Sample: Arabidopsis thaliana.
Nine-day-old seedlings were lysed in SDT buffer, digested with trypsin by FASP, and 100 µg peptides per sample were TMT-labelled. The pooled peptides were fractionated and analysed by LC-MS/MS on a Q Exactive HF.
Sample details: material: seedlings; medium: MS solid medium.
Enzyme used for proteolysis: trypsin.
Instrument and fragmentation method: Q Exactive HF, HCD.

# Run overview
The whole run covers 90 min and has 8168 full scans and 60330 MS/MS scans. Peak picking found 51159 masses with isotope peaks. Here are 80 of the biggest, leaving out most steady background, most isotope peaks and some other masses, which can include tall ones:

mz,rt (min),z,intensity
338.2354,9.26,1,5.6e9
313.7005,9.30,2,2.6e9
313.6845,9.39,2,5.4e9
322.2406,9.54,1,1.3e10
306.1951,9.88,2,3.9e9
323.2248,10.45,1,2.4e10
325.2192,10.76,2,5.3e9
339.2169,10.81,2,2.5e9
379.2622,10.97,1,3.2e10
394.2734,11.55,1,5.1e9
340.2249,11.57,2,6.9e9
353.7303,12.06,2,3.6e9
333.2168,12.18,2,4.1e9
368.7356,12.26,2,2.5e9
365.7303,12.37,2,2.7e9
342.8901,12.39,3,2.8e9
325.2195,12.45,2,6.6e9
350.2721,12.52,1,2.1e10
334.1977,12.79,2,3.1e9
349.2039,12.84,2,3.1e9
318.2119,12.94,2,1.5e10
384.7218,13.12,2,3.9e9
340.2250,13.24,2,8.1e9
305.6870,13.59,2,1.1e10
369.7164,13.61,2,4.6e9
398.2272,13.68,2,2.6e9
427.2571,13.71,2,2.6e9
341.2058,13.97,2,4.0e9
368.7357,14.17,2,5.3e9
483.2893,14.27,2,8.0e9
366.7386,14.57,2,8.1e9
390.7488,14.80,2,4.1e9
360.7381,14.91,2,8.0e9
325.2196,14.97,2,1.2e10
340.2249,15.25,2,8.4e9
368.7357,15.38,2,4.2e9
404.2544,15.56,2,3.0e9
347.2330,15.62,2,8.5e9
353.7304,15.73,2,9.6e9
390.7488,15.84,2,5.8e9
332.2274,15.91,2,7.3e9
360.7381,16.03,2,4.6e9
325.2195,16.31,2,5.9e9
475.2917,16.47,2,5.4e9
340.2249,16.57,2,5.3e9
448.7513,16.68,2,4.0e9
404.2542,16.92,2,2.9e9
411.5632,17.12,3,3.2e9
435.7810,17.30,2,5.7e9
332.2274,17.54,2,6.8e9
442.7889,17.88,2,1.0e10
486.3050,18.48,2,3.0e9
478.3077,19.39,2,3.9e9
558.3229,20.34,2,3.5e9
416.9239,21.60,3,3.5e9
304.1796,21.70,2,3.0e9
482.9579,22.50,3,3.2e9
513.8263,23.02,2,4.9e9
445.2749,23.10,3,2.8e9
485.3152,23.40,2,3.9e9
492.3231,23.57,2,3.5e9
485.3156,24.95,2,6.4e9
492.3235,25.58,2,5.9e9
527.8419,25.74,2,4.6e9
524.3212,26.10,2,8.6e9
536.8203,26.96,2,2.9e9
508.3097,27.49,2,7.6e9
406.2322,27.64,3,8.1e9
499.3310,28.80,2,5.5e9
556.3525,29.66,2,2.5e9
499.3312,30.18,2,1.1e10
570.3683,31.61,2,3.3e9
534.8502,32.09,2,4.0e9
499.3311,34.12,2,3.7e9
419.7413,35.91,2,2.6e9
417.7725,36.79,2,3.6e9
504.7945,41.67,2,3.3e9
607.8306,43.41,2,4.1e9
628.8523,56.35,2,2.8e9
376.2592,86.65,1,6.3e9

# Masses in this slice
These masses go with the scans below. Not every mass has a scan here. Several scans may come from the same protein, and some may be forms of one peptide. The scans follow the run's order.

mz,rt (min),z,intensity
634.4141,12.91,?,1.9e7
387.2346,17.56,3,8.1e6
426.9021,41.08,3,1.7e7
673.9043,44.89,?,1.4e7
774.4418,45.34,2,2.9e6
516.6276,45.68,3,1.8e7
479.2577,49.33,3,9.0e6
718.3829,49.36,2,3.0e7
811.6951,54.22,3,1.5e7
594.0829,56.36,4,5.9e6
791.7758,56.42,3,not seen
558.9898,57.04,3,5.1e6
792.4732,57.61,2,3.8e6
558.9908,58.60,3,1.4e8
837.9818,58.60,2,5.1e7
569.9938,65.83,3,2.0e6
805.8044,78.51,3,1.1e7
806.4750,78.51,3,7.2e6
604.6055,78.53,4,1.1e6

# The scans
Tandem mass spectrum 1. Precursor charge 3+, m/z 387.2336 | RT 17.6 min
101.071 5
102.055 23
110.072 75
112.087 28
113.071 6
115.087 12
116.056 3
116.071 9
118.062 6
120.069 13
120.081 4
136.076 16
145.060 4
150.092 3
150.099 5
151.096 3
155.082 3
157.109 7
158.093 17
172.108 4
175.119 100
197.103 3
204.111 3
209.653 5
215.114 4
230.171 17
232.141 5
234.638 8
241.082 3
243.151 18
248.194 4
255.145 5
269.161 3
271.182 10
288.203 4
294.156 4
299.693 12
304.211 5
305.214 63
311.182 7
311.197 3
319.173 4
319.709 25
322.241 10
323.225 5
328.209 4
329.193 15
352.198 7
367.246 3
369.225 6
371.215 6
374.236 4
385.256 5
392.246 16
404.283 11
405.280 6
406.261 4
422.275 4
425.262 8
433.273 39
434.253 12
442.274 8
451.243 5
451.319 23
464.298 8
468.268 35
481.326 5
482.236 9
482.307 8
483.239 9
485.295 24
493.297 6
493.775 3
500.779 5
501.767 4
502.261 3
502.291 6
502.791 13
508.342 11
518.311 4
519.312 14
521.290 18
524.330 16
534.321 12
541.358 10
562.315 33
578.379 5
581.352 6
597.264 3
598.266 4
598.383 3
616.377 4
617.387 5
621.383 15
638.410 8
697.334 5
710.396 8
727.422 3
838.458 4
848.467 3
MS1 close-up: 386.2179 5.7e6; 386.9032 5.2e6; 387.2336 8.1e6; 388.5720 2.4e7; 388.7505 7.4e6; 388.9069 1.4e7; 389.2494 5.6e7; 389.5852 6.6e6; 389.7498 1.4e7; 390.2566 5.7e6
Top hit: [TMTpro]-QELPGRR (50%)
Source protein: Hydroxyproline O-arabinosyltransferase 2 (HPAT2, Q494Q2), if the peptide is right
Peaks accounted for: {"175.119": "y1", "305.214": "intact tag", "433.273": "b1", "468.268": "y4-NH3", "562.315": "b2", "112.087": "imm R-NH3", "485.295": "y4", "102.055": "imm E", "243.151": "y4^2", "158.093": "y1-NH3", "299.693": "y5^2", "534.321": "a2", "710.396": "y6-NH3", "234.638": "y4-NH3^2", "311.182": "int. PGR", "157.109": "y1-H2O", "405.280": "a1", "493.297": "b6^2", "581.352": "y5-NH3", "371.215": "y3-NH3", "101.071": "imm Q", "598.383": "y5", "727.422": "y6"}

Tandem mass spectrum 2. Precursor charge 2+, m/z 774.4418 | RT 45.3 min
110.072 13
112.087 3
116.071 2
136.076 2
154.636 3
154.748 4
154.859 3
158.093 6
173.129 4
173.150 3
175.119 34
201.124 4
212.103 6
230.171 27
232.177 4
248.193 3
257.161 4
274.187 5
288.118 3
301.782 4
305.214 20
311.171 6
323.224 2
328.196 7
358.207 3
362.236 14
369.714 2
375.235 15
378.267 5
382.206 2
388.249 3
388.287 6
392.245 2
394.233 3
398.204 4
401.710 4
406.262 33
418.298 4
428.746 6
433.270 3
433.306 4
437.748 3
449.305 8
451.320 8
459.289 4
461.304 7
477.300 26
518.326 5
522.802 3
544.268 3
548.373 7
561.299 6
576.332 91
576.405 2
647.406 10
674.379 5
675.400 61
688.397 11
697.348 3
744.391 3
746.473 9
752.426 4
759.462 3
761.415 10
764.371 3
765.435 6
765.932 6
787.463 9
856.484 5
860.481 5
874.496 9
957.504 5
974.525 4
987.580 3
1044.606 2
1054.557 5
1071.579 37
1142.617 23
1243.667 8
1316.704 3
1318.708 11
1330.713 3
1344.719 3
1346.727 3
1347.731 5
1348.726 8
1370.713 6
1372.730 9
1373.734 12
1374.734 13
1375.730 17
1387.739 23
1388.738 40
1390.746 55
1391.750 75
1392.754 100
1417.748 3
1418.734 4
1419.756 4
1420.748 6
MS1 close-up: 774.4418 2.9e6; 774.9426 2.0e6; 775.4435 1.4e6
Top hit: [TMTpro]-TAPNVSLGETVR (99%)
Source protein: Calcium-dependent protein kinase 32 (CPK32, Q6NLQ6)
Peaks accounted for: {"1071.579": "y10", "175.119": "y1", "406.262": "b1", "477.300": "b2", "1142.617": "y11", "305.214": "intact tag", "375.235": "y3", "688.397": "b4", "761.415": "y7", "874.496": "b6", "787.463": "b5", "449.305": "a2", "311.171": "int. PNV", "765.932": "prec-NH3^2", "158.093": "y1-NH3", "561.299": "y5", "765.435": "prec-H2O^2", "860.481": "y8", "674.379": "y6", "378.267": "a1", "957.504": "y9-NH3", "274.187": "y2", "856.484": "b6-H2O", "1054.557": "y10-NH3", "459.289": "b2-H2O", "257.161": "y2-NH3", "398.204": "int. PNVS", "974.525": "y9", "288.118": "int. GET", "358.207": "y3-NH3", "987.580": "b7", "112.087": "imm R-NH3", "544.268": "y5-NH3", "744.391": "y7-NH3", "382.206": "int. APNV", "1044.606": "b8"}

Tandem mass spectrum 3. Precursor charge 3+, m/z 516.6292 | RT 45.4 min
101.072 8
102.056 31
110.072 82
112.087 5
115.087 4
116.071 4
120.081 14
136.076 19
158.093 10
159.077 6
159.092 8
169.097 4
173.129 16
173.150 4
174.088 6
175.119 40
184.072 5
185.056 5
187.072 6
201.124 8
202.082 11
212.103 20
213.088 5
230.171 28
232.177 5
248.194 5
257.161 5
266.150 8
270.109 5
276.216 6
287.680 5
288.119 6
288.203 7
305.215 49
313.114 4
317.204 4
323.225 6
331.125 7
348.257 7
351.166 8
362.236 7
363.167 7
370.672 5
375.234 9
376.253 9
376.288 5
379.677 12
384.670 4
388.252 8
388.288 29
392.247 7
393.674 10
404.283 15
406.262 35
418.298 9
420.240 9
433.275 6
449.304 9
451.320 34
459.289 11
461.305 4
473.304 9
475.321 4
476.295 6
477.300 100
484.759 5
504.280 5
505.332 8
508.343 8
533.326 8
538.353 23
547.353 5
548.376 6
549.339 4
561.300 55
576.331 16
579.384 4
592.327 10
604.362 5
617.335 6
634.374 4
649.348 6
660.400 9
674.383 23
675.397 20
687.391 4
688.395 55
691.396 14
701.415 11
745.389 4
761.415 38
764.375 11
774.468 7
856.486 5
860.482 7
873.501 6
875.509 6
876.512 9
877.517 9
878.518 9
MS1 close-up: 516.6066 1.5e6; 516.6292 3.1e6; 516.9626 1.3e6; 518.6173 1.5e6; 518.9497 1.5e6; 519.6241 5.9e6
The same neutral mass as scan 2, at another charge and at about the same time. Recurring here: that scan's b2, b4, y1, y3, y5, y6, y7 and y8.
Top hit: [TMTpro]-TAPNVSLGETVR (99%)
Source protein: Calcium-dependent protein kinase 32 (CPK32, Q6NLQ6)
Peaks accounted for: {"477.300": "b2", "688.395": "b4", "561.300": "y5", "305.215": "intact tag", "175.119": "y1", "761.415": "y7", "406.262": "b1", "102.056": "imm E", "674.383": "y6", "459.289": "b2-H2O", "158.093": "y1-NH3", "375.234": "y3", "449.304": "a2", "660.400": "a4", "860.482": "y8", "288.119": "int. GET", "856.486": "b6-H2O", "257.161": "y2-NH3", "270.109": "int. GET-H2O", "112.087": "imm R-NH3", "504.280": "y4"}

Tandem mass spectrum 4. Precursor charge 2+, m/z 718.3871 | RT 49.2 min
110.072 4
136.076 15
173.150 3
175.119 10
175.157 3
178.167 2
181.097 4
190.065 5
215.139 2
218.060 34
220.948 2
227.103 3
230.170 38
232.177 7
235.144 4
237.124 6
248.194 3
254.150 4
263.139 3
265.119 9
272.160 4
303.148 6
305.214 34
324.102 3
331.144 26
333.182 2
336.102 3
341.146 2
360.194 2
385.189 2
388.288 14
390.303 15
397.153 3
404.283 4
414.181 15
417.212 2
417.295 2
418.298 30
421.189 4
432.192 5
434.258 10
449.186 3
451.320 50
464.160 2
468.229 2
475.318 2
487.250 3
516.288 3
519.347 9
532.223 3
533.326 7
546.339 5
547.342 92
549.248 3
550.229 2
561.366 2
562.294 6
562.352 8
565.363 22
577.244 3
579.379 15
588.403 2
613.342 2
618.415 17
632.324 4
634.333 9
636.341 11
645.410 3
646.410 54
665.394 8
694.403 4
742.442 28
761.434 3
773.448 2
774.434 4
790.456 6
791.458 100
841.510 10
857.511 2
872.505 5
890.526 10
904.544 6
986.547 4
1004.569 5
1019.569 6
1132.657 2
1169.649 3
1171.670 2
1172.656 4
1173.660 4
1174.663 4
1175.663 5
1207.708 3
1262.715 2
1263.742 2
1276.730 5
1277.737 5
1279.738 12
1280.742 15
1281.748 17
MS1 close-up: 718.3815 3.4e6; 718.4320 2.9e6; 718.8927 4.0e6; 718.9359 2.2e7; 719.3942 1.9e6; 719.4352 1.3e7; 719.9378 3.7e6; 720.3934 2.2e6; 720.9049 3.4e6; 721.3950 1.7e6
Top hit: C[Carbamidomethyl]GLTYVYQK[TMTpro] (99%)
Source protein: Ubiquitin-ribosomal protein eS31y fusion protein (RPS27AB, P59232) (or a close relative)
Peaks accounted for: {"451.320": "y1", "218.060": "b2", "305.214": "intact tag", "742.442": "y3", "331.144": "b3", "414.181": "b4-H2O", "579.379": "y2", "136.076": "imm Y", "841.510": "y4", "562.352": "y2-NH3", "303.148": "a3", "1004.569": "y5", "190.065": "a2", "432.192": "b4", "272.160": "int. GLT", "254.150": "int. GLT-H2O", "577.244": "b5-H2O", "561.366": "y2-H2O"}

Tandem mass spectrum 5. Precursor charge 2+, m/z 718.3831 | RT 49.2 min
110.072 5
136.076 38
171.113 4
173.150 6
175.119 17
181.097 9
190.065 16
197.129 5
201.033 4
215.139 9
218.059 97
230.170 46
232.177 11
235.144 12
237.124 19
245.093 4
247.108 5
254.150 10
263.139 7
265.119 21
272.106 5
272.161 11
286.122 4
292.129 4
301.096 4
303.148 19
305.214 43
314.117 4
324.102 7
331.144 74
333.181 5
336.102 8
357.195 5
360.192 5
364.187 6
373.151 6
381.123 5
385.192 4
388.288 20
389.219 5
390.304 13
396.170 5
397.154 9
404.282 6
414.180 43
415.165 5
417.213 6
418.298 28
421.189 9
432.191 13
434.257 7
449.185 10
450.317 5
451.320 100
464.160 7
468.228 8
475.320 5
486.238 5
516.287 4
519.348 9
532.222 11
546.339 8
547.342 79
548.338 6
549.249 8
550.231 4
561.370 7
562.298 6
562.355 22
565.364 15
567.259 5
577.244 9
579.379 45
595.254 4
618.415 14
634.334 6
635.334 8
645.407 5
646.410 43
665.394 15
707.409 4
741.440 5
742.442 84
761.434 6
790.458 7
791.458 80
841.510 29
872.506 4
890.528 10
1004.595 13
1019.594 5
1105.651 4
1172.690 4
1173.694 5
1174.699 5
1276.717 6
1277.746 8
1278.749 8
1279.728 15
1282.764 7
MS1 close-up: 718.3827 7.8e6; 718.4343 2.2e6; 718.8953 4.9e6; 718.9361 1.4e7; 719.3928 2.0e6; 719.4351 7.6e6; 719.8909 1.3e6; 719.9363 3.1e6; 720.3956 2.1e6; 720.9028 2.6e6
The same precursor as scan 4 and at about the same time. The peaks in common include that scan's b2, b3, b4, y1, y2, y3 and y4.
Top hit: C[Carbamidomethyl]GLTYVYQK[TMTpro] (99%)
Source protein: Ubiquitin-ribosomal protein eS31y fusion protein (RPS27AB, P59232) (or a close relative)
Peaks accounted for: {"451.320": "y1", "218.059": "b2", "742.442": "y3", "331.144": "b3", "579.379": "y2", "305.214": "intact tag", "414.180": "b4-H2O", "136.076": "imm Y", "841.510": "y4", "562.355": "y2-NH3", "303.148": "a3", "190.065": "a2", "432.191": "b4", "272.161": "int. GLT", "254.150": "int. GLT-H2O", "577.244": "b5-H2O", "561.370": "y2-H2O", "364.187": "int. TYV", "567.259": "a5", "595.254": "b5"}

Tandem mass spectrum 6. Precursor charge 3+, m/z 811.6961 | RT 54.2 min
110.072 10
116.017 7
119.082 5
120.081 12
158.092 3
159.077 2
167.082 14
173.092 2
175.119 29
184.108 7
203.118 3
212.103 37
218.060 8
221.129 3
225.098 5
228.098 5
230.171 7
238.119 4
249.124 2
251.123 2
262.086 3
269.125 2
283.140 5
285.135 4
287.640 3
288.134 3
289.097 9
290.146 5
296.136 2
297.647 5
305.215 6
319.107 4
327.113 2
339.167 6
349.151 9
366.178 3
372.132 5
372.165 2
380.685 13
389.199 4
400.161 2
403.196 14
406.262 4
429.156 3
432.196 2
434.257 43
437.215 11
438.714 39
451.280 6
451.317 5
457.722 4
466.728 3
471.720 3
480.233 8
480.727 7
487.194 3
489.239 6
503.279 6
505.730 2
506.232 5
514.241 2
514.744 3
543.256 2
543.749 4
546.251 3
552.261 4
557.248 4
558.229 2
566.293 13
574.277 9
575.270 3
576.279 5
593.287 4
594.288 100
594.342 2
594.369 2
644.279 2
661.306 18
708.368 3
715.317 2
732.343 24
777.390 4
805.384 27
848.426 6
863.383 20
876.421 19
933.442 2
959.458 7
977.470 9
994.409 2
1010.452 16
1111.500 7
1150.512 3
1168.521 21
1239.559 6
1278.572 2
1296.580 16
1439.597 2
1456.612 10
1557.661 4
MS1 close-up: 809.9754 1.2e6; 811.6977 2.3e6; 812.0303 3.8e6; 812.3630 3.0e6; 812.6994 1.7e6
Top hit: [TMTpro]-EC[Carbamidomethyl]PNATC[Carbamidomethyl]GAGTFMASHFDR (99%)
Source protein: Ubiquitin-ribosomal protein eS31y fusion protein (RPS27AB, P59232) (or a close relative)
Peaks accounted for: {"594.288": "b2", "434.257": "b1", "212.103": "int. PN", "175.119": "y1", "805.384": "b4", "732.343": "y6", "1168.521": "y10", "863.383": "y7", "876.421": "b5", "661.306": "y5", "1296.580": "y12", "1010.452": "y8", "566.293": "a2", "120.081": "imm F", "437.215": "y3", "1456.612": "y13", "110.072": "imm H", "574.277": "y4", "977.470": "b6", "289.097": "int. C[Carbamidomethyl]GA", "218.060": "int. C[Carbamidomethyl]G", "959.458": "b6-H2O", "1111.500": "y9", "184.108": "int. PN-CO", "848.426": "a5", "1239.559": "y11", "305.215": "intact tag", "283.140": "int. PNA", "225.098": "int. SH", "290.146": "y2", "576.279": "b2-H2O", "372.132": "int. C[Carbamidomethyl]PN", "319.107": "int. TC[Carbamidomethyl]G", "406.262": "a1", "557.248": "y4-NH3", "777.390": "a4", "1557.661": "y14", "285.135": "int. HF", "221.129": "int. TF-CO", "287.640": "y4^2", "1150.512": "y10-H2O", "262.086": "int. TC[Carbamidomethyl]", "487.194": "int. SHFD", "158.092": "y1-NH3", "400.161": "int. HFD", "644.279": "y5-NH3", "505.730": "y8^2", "296.136": "int. ASH", "1278.572": "y12-H2O", "173.092": "int. AT", "432.196": "y7^2", "715.317": "y6-NH3", "1439.597": "y13-NH3", "372.165": "int. SHF", "249.124": "int. TF", "159.077": "int. GT"}

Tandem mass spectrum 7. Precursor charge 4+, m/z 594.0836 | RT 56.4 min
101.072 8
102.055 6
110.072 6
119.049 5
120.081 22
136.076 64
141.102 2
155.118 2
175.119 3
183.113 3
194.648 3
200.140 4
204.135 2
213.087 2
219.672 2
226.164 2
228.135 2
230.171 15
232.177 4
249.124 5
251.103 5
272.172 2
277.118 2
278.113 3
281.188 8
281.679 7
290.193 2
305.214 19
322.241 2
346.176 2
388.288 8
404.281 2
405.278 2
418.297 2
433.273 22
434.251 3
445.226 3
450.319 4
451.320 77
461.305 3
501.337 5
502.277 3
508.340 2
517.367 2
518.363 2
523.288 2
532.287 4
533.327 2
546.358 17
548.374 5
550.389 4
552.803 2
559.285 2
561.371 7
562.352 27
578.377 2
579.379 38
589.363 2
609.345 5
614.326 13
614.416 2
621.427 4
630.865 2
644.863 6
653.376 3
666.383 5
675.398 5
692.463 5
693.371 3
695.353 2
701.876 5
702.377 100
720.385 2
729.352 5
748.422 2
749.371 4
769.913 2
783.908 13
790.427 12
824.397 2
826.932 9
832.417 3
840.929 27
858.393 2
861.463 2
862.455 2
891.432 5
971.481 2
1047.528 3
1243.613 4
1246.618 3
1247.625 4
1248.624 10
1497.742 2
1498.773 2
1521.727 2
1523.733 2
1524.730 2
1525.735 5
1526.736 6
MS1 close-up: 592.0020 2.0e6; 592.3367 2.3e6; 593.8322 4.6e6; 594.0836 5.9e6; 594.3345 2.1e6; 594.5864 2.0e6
Top hit: [TMTpro]-QLEDGRTLADYNIQK[TMTpro] picked at isotope +1 (90%)
Source protein: Ubiquitin-ribosomal protein eS31y fusion protein (RPS27AB, P59232) (or a close relative)
Peaks accounted for: {"702.377": "b10^2", "451.320": "y1", "136.076": "imm Y", "579.379": "y2", "840.929": "b12^2", "562.352": "y2-NH3", "433.273": "b1", "305.214": "intact tag", "546.358": "b2", "783.908": "b11^2", "790.427": "b4", "101.072": "imm Q", "281.679": "y2-NH3^2", "561.371": "y2-H2O", "644.863": "b9^2", "102.055": "imm E", "692.463": "y3", "609.345": "b8^2", "675.398": "b3", "200.140": "int. NI-CO", "502.277": "b6^2", "693.371": "b10-H2O^2", "278.113": "int. YN", "832.417": "b12-NH3^2", "405.278": "a1", "552.803": "b7^2", "290.193": "y2^2", "226.164": "y1^2", "228.135": "int. NI", "518.363": "a2"}

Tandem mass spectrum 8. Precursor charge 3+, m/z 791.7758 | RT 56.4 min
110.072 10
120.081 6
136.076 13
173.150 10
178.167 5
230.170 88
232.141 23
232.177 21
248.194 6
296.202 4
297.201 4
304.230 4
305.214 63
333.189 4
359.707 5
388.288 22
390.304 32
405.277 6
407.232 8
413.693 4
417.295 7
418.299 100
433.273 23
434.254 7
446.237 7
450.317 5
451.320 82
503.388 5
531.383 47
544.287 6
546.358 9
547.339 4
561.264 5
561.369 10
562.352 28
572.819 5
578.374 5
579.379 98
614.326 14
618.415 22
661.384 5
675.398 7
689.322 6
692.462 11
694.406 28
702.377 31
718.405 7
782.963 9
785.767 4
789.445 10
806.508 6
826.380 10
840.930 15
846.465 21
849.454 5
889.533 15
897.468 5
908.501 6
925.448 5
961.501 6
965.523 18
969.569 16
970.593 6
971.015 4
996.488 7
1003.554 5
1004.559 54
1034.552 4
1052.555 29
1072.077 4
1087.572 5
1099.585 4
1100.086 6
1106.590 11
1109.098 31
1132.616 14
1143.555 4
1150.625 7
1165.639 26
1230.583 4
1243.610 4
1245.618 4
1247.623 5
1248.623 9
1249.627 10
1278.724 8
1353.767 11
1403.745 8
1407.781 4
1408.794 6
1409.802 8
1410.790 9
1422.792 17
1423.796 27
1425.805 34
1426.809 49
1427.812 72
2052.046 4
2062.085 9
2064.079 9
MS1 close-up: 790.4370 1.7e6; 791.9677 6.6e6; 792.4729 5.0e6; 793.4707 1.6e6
Top hit: [TMTpro]-QLEDGRTLADYNIQK[TMTpro] picked at isotope +1 (99%)
Source protein: Ubiquitin-ribosomal protein eS31y fusion protein (RPS27AB, P59232) (or a close relative)
Peaks accounted for: {"579.379": "y2", "451.320": "y1", "305.214": "intact tag", "1004.559": "b6 13C", "702.377": "b10^2", "562.352": "y2-NH3", "433.273": "b1", "969.569": "y5", "840.930": "b12^2", "136.076": "imm Y", "692.462": "y3", "561.369": "y2-H2O", "546.358": "b2", "1403.745": "b10", "675.398": "b3", "806.508": "y4", "405.277": "a1", "961.501": "b14^2", "544.287": "b7-NH3^2", "849.454": "y12^2", "1087.572": "b7-NH3", "897.468": "b13^2", "1003.554": "b6", "785.767": "prec-NH3^3"}

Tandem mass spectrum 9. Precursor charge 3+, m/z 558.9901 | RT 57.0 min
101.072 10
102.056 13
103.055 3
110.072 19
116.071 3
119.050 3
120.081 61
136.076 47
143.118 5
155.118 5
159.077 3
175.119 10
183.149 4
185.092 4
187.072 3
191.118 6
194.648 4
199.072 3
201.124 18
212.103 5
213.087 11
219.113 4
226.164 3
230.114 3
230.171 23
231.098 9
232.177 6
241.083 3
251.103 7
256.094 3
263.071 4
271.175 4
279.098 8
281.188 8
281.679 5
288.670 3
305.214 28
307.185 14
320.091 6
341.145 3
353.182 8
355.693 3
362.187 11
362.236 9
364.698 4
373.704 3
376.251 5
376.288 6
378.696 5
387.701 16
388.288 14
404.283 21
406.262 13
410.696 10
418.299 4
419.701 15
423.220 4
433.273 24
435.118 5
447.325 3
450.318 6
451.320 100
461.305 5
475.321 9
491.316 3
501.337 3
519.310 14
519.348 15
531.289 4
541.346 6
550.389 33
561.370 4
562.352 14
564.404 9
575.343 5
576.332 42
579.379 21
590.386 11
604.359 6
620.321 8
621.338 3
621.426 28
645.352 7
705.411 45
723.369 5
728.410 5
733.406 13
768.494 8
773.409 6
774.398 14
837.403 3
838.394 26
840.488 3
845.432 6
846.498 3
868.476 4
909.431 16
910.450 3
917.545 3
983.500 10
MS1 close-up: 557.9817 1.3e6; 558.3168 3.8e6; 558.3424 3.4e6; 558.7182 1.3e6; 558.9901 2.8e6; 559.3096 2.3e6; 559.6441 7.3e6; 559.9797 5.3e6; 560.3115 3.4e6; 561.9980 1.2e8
Top hit: [TMTpro]-TLADYDIQK[TMTpro] (99%)
Source protein: Ubiquitin-ribosomal protein eS31y fusion protein (RPS27AB, P59232) (or a close relative)
Peaks accounted for: {"451.320": "y1", "136.076": "imm Y", "705.411": "b4", "305.214": "intact tag", "579.379": "y2", "519.348": "b2", "562.352": "y2-NH3", "406.262": "b1", "590.386": "b3", "101.072": "imm Q", "983.500": "b6", "281.679": "y2-NH3^2", "561.370": "y2-H2O", "868.476": "b5", "226.164": "y1^2", "501.337": "b2-H2O"}
Looks chimeric with: [TMTpro]-VDGM[Oxidation]DAFAVK[TMTpro], 3+, precursor 559.64. Ions: b2 519.310, y2 550.389, b3 576.332, y3 621.426, b4 723.369, y4 768.494, b5 838.394, b6 909.431

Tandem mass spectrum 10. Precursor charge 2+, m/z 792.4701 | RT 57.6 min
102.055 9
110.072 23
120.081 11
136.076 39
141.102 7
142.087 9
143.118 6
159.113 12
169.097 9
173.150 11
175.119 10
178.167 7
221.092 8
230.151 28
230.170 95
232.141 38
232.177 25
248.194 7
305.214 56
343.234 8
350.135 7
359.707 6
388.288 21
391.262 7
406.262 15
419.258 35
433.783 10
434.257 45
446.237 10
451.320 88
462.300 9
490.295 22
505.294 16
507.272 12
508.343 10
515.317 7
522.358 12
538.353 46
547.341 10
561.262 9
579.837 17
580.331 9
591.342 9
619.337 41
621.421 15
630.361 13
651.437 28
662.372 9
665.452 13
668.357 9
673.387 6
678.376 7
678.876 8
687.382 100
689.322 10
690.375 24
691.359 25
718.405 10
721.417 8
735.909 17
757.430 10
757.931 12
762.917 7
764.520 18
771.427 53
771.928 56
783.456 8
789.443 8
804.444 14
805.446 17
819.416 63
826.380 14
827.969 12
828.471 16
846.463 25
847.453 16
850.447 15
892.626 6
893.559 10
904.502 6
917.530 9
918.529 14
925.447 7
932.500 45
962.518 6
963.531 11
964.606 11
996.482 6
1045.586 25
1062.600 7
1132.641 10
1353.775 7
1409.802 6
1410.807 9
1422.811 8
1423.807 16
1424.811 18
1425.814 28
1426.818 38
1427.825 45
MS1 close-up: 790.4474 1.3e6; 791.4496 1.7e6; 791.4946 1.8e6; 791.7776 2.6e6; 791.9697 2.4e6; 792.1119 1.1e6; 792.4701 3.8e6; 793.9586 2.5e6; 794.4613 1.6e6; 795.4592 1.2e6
Top hit: [TMTpro]-NAEAELLSK[TMTpro] picked at isotope +1 (99%)
Source protein: Uncharacterized protein At1g32220, chloroplastic (At1g32220, Q9FVR6)
Peaks accounted for: {"451.320": "y1", "819.416": "b5", "305.214": "intact tag", "538.353": "y2", "932.500": "b6", "619.337": "b3", "419.258": "b1", "651.437": "y3", "1045.586": "b7", "690.375": "b4", "490.295": "b2", "764.520": "y4", "964.606": "y6", "893.559": "y5", "102.055": "imm E", "591.342": "a3", "462.300": "a2", "783.456": "prec-NH3^2", "391.262": "a1", "904.502": "a6"}

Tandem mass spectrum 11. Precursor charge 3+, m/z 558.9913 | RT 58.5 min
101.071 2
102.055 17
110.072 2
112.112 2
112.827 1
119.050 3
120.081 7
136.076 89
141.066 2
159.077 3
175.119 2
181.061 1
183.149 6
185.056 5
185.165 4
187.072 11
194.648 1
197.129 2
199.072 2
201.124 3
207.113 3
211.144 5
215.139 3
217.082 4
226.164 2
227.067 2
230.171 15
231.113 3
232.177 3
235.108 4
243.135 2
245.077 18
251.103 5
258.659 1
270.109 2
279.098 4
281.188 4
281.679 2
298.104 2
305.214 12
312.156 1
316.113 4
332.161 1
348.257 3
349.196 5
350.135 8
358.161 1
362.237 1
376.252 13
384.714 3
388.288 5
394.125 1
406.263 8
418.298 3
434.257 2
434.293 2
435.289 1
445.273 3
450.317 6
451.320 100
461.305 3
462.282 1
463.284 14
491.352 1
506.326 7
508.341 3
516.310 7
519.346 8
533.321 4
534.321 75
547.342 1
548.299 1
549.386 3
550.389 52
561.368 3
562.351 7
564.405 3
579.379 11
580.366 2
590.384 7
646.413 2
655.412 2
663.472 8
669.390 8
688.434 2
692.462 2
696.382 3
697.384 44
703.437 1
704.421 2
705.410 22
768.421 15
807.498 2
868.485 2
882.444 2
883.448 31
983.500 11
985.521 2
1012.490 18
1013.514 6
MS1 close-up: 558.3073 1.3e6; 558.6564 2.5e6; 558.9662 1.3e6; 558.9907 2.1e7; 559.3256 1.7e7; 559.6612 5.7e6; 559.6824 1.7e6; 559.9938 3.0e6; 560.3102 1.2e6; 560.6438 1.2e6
Same precursor as scan 9. Recurring here: scan 9's b1, b2, b3, b4, b6, y1, y1^2 and y2.
Top hit: [TMTpro]-TLADYDIQK[TMTpro] (99%)
Source protein: Ubiquitin-ribosomal protein eS31y fusion protein (RPS27AB, P59232) (or a close relative)
Peaks accounted for: {"451.320": "y1", "136.076": "imm Y", "705.410": "b4", "305.214": "intact tag", "983.500": "b6", "579.379": "y2", "519.346": "b2", "406.263": "b1", "350.135": "int. ADY", "562.351": "y2-NH3", "590.384": "b3", "561.368": "y2-H2O", "101.071": "imm Q", "281.679": "y2-NH3^2", "692.462": "y3", "807.498": "y4", "434.293": "y1-NH3", "226.164": "y1^2", "491.352": "a2", "394.125": "int. DYD"}

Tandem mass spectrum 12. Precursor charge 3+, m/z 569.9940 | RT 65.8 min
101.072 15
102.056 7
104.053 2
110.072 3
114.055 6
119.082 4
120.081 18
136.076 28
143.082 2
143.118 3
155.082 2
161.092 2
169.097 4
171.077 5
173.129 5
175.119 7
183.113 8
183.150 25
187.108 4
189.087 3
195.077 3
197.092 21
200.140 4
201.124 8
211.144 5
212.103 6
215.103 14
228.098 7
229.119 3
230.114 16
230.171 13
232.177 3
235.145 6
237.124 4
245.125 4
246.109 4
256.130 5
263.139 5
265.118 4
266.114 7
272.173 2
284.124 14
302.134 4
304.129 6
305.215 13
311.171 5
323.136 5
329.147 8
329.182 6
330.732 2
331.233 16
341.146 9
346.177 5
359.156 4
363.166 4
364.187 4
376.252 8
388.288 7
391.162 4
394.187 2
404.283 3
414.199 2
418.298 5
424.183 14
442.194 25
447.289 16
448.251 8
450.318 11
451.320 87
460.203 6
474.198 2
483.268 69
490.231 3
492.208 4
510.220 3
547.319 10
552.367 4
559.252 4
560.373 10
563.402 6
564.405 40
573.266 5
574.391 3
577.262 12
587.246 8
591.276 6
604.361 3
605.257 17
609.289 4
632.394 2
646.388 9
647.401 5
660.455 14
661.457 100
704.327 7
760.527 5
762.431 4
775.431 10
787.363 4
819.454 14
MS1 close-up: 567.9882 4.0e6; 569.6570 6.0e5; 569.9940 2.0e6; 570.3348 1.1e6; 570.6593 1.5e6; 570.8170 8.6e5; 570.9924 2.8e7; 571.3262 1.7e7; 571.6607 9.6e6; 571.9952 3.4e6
Top hit: [TMTpro]-AAISN[Deamidated]GIEVVSVSR picked at isotope +1 (85%)
Source protein: Uncharacterized protein At1g32220, chloroplastic (At1g32220, Q9FVR6)
Peaks accounted for: {"447.289": "b2", "819.454": "b6", "305.215": "intact tag", "775.431": "y7", "560.373": "b3", "547.319": "y5", "646.388": "y6", "448.251": "y4", "376.252": "b1", "175.119": "y1", "102.056": "imm E", "647.401": "b4", "762.431": "b5", "245.125": "y2-NH3"}

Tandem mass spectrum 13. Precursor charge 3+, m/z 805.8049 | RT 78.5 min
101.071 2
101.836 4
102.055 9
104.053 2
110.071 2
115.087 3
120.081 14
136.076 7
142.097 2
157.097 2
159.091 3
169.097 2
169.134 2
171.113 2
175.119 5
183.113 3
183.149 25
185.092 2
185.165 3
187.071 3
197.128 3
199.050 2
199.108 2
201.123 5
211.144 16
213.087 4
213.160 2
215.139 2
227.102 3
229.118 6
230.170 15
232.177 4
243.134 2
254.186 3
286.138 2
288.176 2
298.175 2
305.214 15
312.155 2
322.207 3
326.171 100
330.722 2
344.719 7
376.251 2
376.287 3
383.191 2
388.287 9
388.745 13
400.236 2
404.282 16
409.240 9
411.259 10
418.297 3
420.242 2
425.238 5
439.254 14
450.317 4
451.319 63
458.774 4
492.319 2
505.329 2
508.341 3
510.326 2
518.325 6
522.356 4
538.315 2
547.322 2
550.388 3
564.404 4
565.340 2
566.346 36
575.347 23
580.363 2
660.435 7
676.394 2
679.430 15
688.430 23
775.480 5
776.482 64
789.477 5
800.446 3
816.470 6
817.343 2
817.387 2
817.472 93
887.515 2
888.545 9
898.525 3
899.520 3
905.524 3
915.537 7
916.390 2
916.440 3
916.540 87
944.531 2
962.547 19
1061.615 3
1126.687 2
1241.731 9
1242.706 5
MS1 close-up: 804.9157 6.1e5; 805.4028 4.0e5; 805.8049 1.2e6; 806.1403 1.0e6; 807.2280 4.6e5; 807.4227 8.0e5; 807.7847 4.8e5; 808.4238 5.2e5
Top hit: [TMTpro]-VNGIEVPLDLVGEPLDK[TMTpro] (99%)
Source protein: Uncharacterized protein At1g32220, chloroplastic (At1g32220, Q9FVR6)
Peaks accounted for: {"326.171": "int. EVP", "817.472": "b5", "916.540": "b6", "776.482": "y4", "451.319": "y1", "566.346": "y2", "183.149": "int. PL-CO", "688.430": "b4", "575.347": "b3", "962.547": "y6", "404.282": "b1", "211.144": "int. PL", "679.430": "y3", "305.214": "intact tag", "439.254": "int. IEVP", "388.745": "y4^2", "102.055": "imm E", "888.545": "a6", "660.435": "a4", "518.325": "b2", "229.118": "int. EV", "789.477": "a5", "201.123": "int. EV-CO", "425.238": "int. VPLD", "1061.615": "y7", "376.287": "a1", "905.524": "y5", "899.520": "b6-NH3", "197.128": "int. VP", "187.071": "int. GE", "898.525": "b6-H2O", "227.102": "int. EP", "185.165": "int. LV-CO", "800.446": "b5-NH3", "213.160": "int. LV", "887.515": "y5-H2O", "169.134": "int. VP-CO", "383.191": "int. VGEP", "157.097": "int. VG", "199.108": "int. EP-CO", "286.138": "int. VGE", "243.134": "int. IE", "1126.687": "b8", "944.531": "y6-H2O", "215.139": "int. IE-CO", "171.113": "int. GI"}

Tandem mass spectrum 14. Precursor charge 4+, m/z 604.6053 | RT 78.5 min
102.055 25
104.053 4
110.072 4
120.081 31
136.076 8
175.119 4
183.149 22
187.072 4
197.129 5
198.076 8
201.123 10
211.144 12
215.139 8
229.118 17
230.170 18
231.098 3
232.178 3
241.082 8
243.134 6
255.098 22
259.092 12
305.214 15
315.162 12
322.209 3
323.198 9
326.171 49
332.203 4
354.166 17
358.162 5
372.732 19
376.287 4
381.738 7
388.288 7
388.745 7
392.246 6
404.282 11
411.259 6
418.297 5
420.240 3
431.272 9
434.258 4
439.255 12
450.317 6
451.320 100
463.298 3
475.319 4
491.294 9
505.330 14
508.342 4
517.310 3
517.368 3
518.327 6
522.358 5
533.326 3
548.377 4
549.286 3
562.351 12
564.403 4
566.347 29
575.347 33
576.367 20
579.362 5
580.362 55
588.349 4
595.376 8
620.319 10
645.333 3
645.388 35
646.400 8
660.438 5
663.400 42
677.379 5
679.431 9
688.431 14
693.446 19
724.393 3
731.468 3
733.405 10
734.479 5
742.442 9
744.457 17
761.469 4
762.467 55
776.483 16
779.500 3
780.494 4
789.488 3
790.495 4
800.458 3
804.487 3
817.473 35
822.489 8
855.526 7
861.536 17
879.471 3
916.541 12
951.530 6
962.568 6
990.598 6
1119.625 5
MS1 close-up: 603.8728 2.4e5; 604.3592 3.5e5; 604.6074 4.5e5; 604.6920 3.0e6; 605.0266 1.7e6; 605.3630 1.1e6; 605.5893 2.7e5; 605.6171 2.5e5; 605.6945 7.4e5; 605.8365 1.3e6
The same neutral mass as scan 13, at another charge and at about the same time. Recurring here: scan 13's b4, b5, b6, y1, y2, y3, y4 and y4^2.
Top hit: [TMTpro]-VNGIEVPLDLVGEPLDK[TMTpro] (99%)
Source protein: Uncharacterized protein At1g32220, chloroplastic (At1g32220, Q9FVR6)
Peaks accounted for: {"451.320": "y1", "326.171": "int. EVP", "817.473": "b5", "575.347": "b3", "566.347": "y2", "102.055": "imm E", "776.483": "y4", "305.214": "intact tag", "688.431": "b4", "916.541": "b6", "439.255": "int. IEVP", "404.282": "b1", "679.431": "y3", "388.745": "y4^2", "518.327": "b2", "660.438": "a4", "376.287": "a1"}
Looks chimeric with: [TMTpro]-SLASVVEELEK[TMTpro], 3+, precursor 604.69. Ions: b2 505.330, b3 576.367, y2 580.362, b4 663.400, y3 693.446, b5 762.467, y4 822.489, b6 861.536, y5 951.530, b8 1119.625

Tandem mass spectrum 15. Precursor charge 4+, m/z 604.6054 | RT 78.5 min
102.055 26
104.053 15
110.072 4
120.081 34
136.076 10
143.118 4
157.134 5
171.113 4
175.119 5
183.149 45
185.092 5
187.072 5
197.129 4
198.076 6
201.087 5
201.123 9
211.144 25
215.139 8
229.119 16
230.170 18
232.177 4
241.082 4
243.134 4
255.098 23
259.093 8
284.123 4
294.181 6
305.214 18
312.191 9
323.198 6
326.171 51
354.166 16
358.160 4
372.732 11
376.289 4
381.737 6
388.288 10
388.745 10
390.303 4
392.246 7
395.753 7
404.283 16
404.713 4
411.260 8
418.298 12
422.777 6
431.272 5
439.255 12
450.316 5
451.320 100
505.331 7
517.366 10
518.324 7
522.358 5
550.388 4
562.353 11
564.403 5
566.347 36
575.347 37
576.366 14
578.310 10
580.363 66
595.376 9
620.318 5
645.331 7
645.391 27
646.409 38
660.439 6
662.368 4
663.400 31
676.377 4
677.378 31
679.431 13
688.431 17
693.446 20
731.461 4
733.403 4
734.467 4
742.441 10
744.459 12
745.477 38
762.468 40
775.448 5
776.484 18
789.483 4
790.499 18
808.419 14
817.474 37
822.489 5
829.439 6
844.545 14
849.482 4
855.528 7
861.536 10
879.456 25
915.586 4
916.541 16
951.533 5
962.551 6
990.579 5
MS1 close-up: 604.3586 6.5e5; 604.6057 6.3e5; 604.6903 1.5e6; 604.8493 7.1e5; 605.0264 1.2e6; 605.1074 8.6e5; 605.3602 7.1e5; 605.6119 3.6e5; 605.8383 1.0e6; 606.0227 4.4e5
The same neutral mass as scan 13, in a different charge state and at about the same time. The peaks in common include scan 13's b5, b6, y1, y2, y3, y4, y4^2 and y6.
Top hit: [TMTpro]-VNGIEVPLDLVGEPLDK[TMTpro] (99%)
Source protein: Uncharacterized protein At1g32220, chloroplastic (At1g32220, Q9FVR6)
Peaks accounted for: {"451.320": "y1", "326.171": "int. EVP", "817.474": "b5", "575.347": "b3", "566.347": "y2", "102.055": "imm E", "305.214": "intact tag", "776.484": "y4", "688.431": "b4", "404.283": "b1", "916.541": "b6", "679.431": "y3", "439.255": "int. IEVP", "388.745": "y4^2", "518.324": "b2", "962.551": "y6", "660.439": "a4", "376.289": "a1", "284.123": "int. GEP", "789.483": "a5"}
Looks chimeric with: [TMTpro]-SLASVVEELEK[TMTpro], 3+, precursor 604.69. Ions: b2 505.331, b3 576.366, y2 580.363, b4 663.400, y3 693.446, b5 762.468, y4 822.489, b6 861.536, y5 951.533, b7 990.579

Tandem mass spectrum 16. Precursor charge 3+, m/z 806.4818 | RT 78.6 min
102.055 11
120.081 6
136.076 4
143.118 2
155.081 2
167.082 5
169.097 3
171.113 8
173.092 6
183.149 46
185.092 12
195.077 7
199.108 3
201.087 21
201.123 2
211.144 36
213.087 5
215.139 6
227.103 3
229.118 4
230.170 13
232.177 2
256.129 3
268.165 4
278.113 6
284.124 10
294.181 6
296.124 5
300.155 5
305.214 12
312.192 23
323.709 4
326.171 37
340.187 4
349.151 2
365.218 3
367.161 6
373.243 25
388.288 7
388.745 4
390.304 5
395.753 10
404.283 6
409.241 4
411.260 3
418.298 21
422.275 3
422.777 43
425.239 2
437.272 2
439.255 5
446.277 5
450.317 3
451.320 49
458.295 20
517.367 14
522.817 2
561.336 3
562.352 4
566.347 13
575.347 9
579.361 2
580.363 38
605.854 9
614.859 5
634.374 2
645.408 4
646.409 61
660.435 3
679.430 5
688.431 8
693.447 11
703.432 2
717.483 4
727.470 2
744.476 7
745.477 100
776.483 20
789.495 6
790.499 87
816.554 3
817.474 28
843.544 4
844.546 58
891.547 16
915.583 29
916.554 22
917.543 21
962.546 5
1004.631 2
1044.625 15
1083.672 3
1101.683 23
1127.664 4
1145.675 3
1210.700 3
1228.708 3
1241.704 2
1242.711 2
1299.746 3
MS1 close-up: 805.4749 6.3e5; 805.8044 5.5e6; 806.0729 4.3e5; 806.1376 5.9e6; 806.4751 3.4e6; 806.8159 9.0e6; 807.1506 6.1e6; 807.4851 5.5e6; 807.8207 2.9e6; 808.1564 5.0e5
Top hit: [TMTpro]-VNGIEVPLDLVGEPLDK[TMTpro] picked at isotope +2 (90%)
Source protein: Uncharacterized protein At1g32220, chloroplastic (At1g32220, Q9FVR6)
Peaks accounted for: {"451.320": "y1", "817.474": "b5", "776.483": "y4", "566.347": "y2", "305.214": "intact tag", "102.055": "imm E", "575.347": "b3", "688.431": "b4", "404.283": "b1", "962.546": "y6", "679.430": "y3", "388.745": "y4^2", "660.435": "a4", "1242.711": "b9 13C", "1241.704": "b9"}

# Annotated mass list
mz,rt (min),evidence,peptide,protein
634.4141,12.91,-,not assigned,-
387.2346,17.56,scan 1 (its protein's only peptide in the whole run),[TMTpro]-QELPGRR (uncertain),"HPAT2, if the peptide is right (rests on one peptide)"
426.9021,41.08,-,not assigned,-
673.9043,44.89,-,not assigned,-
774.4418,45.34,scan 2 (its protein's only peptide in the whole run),[TMTpro]-TAPNVSLGETVR,CPK32 (rests on one peptide)
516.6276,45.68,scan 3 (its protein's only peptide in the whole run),[TMTpro]-TAPNVSLGETVR,CPK32 (rests on one peptide)
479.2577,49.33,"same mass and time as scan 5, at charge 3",C[Carbamidomethyl]GLTYVYQK[TMTpro],RPS27AB (or a close relative)
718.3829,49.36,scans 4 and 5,C[Carbamidomethyl]GLTYVYQK[TMTpro],RPS27AB (or a close relative)
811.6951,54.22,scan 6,[TMTpro]-EC[Carbamidomethyl]PNATC[Carbamidomethyl]GAGTFMASHFDR,RPS27AB (or a close relative)
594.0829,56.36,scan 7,[TMTpro]-QLEDGRTLADYNIQK[TMTpro] picked at isotope +1,RPS27AB (or a close relative)
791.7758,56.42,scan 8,[TMTpro]-QLEDGRTLADYNIQK[TMTpro] picked at isotope +1,RPS27AB (or a close relative)
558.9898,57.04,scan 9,[TMTpro]-TLADYDIQK[TMTpro],RPS27AB (or a close relative)
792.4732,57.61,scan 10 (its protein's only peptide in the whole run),[TMTpro]-NAEAELLSK[TMTpro] picked at isotope +1,At1g32220 (rests on one peptide)
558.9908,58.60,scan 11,[TMTpro]-TLADYDIQK[TMTpro],RPS27AB (or a close relative)
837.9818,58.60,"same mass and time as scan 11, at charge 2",[TMTpro]-TLADYDIQK[TMTpro],RPS27AB (or a close relative)
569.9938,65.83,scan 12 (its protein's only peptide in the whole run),[TMTpro]-AAISN[Deamidated]GIEVVSVSR picked at isotope +1,At1g32220 (rests on one peptide)
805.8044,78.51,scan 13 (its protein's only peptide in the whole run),[TMTpro]-VNGIEVPLDLVGEPLDK[TMTpro],At1g32220 (rests on one peptide)
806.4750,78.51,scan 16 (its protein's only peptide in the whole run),[TMTpro]-VNGIEVPLDLVGEPLDK[TMTpro] picked at isotope +2,At1g32220 (rests on one peptide)
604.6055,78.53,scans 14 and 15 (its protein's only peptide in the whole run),[TMTpro]-VNGIEVPLDLVGEPLDK[TMTpro],At1g32220 (rests on one peptide)

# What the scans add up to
- Scans 4, 5, 6, 7, 8, 9 and 11: 4 peptides of Ubiquitin-ribosomal protein eS31y fusion protein (RPS27AB, P59232). These scans cover residues 49-63, 120-138 and 144-152 of its 157 residues. Each could also come from a close relative.
- Scans 10, 12, 13, 14, 15 and 16: 3 peptides of Uncharacterized protein At1g32220, chloroplastic (At1g32220, Q9FVR6). These scans cover residues 81-94, 191-199 and 218-234 of its 296 residues.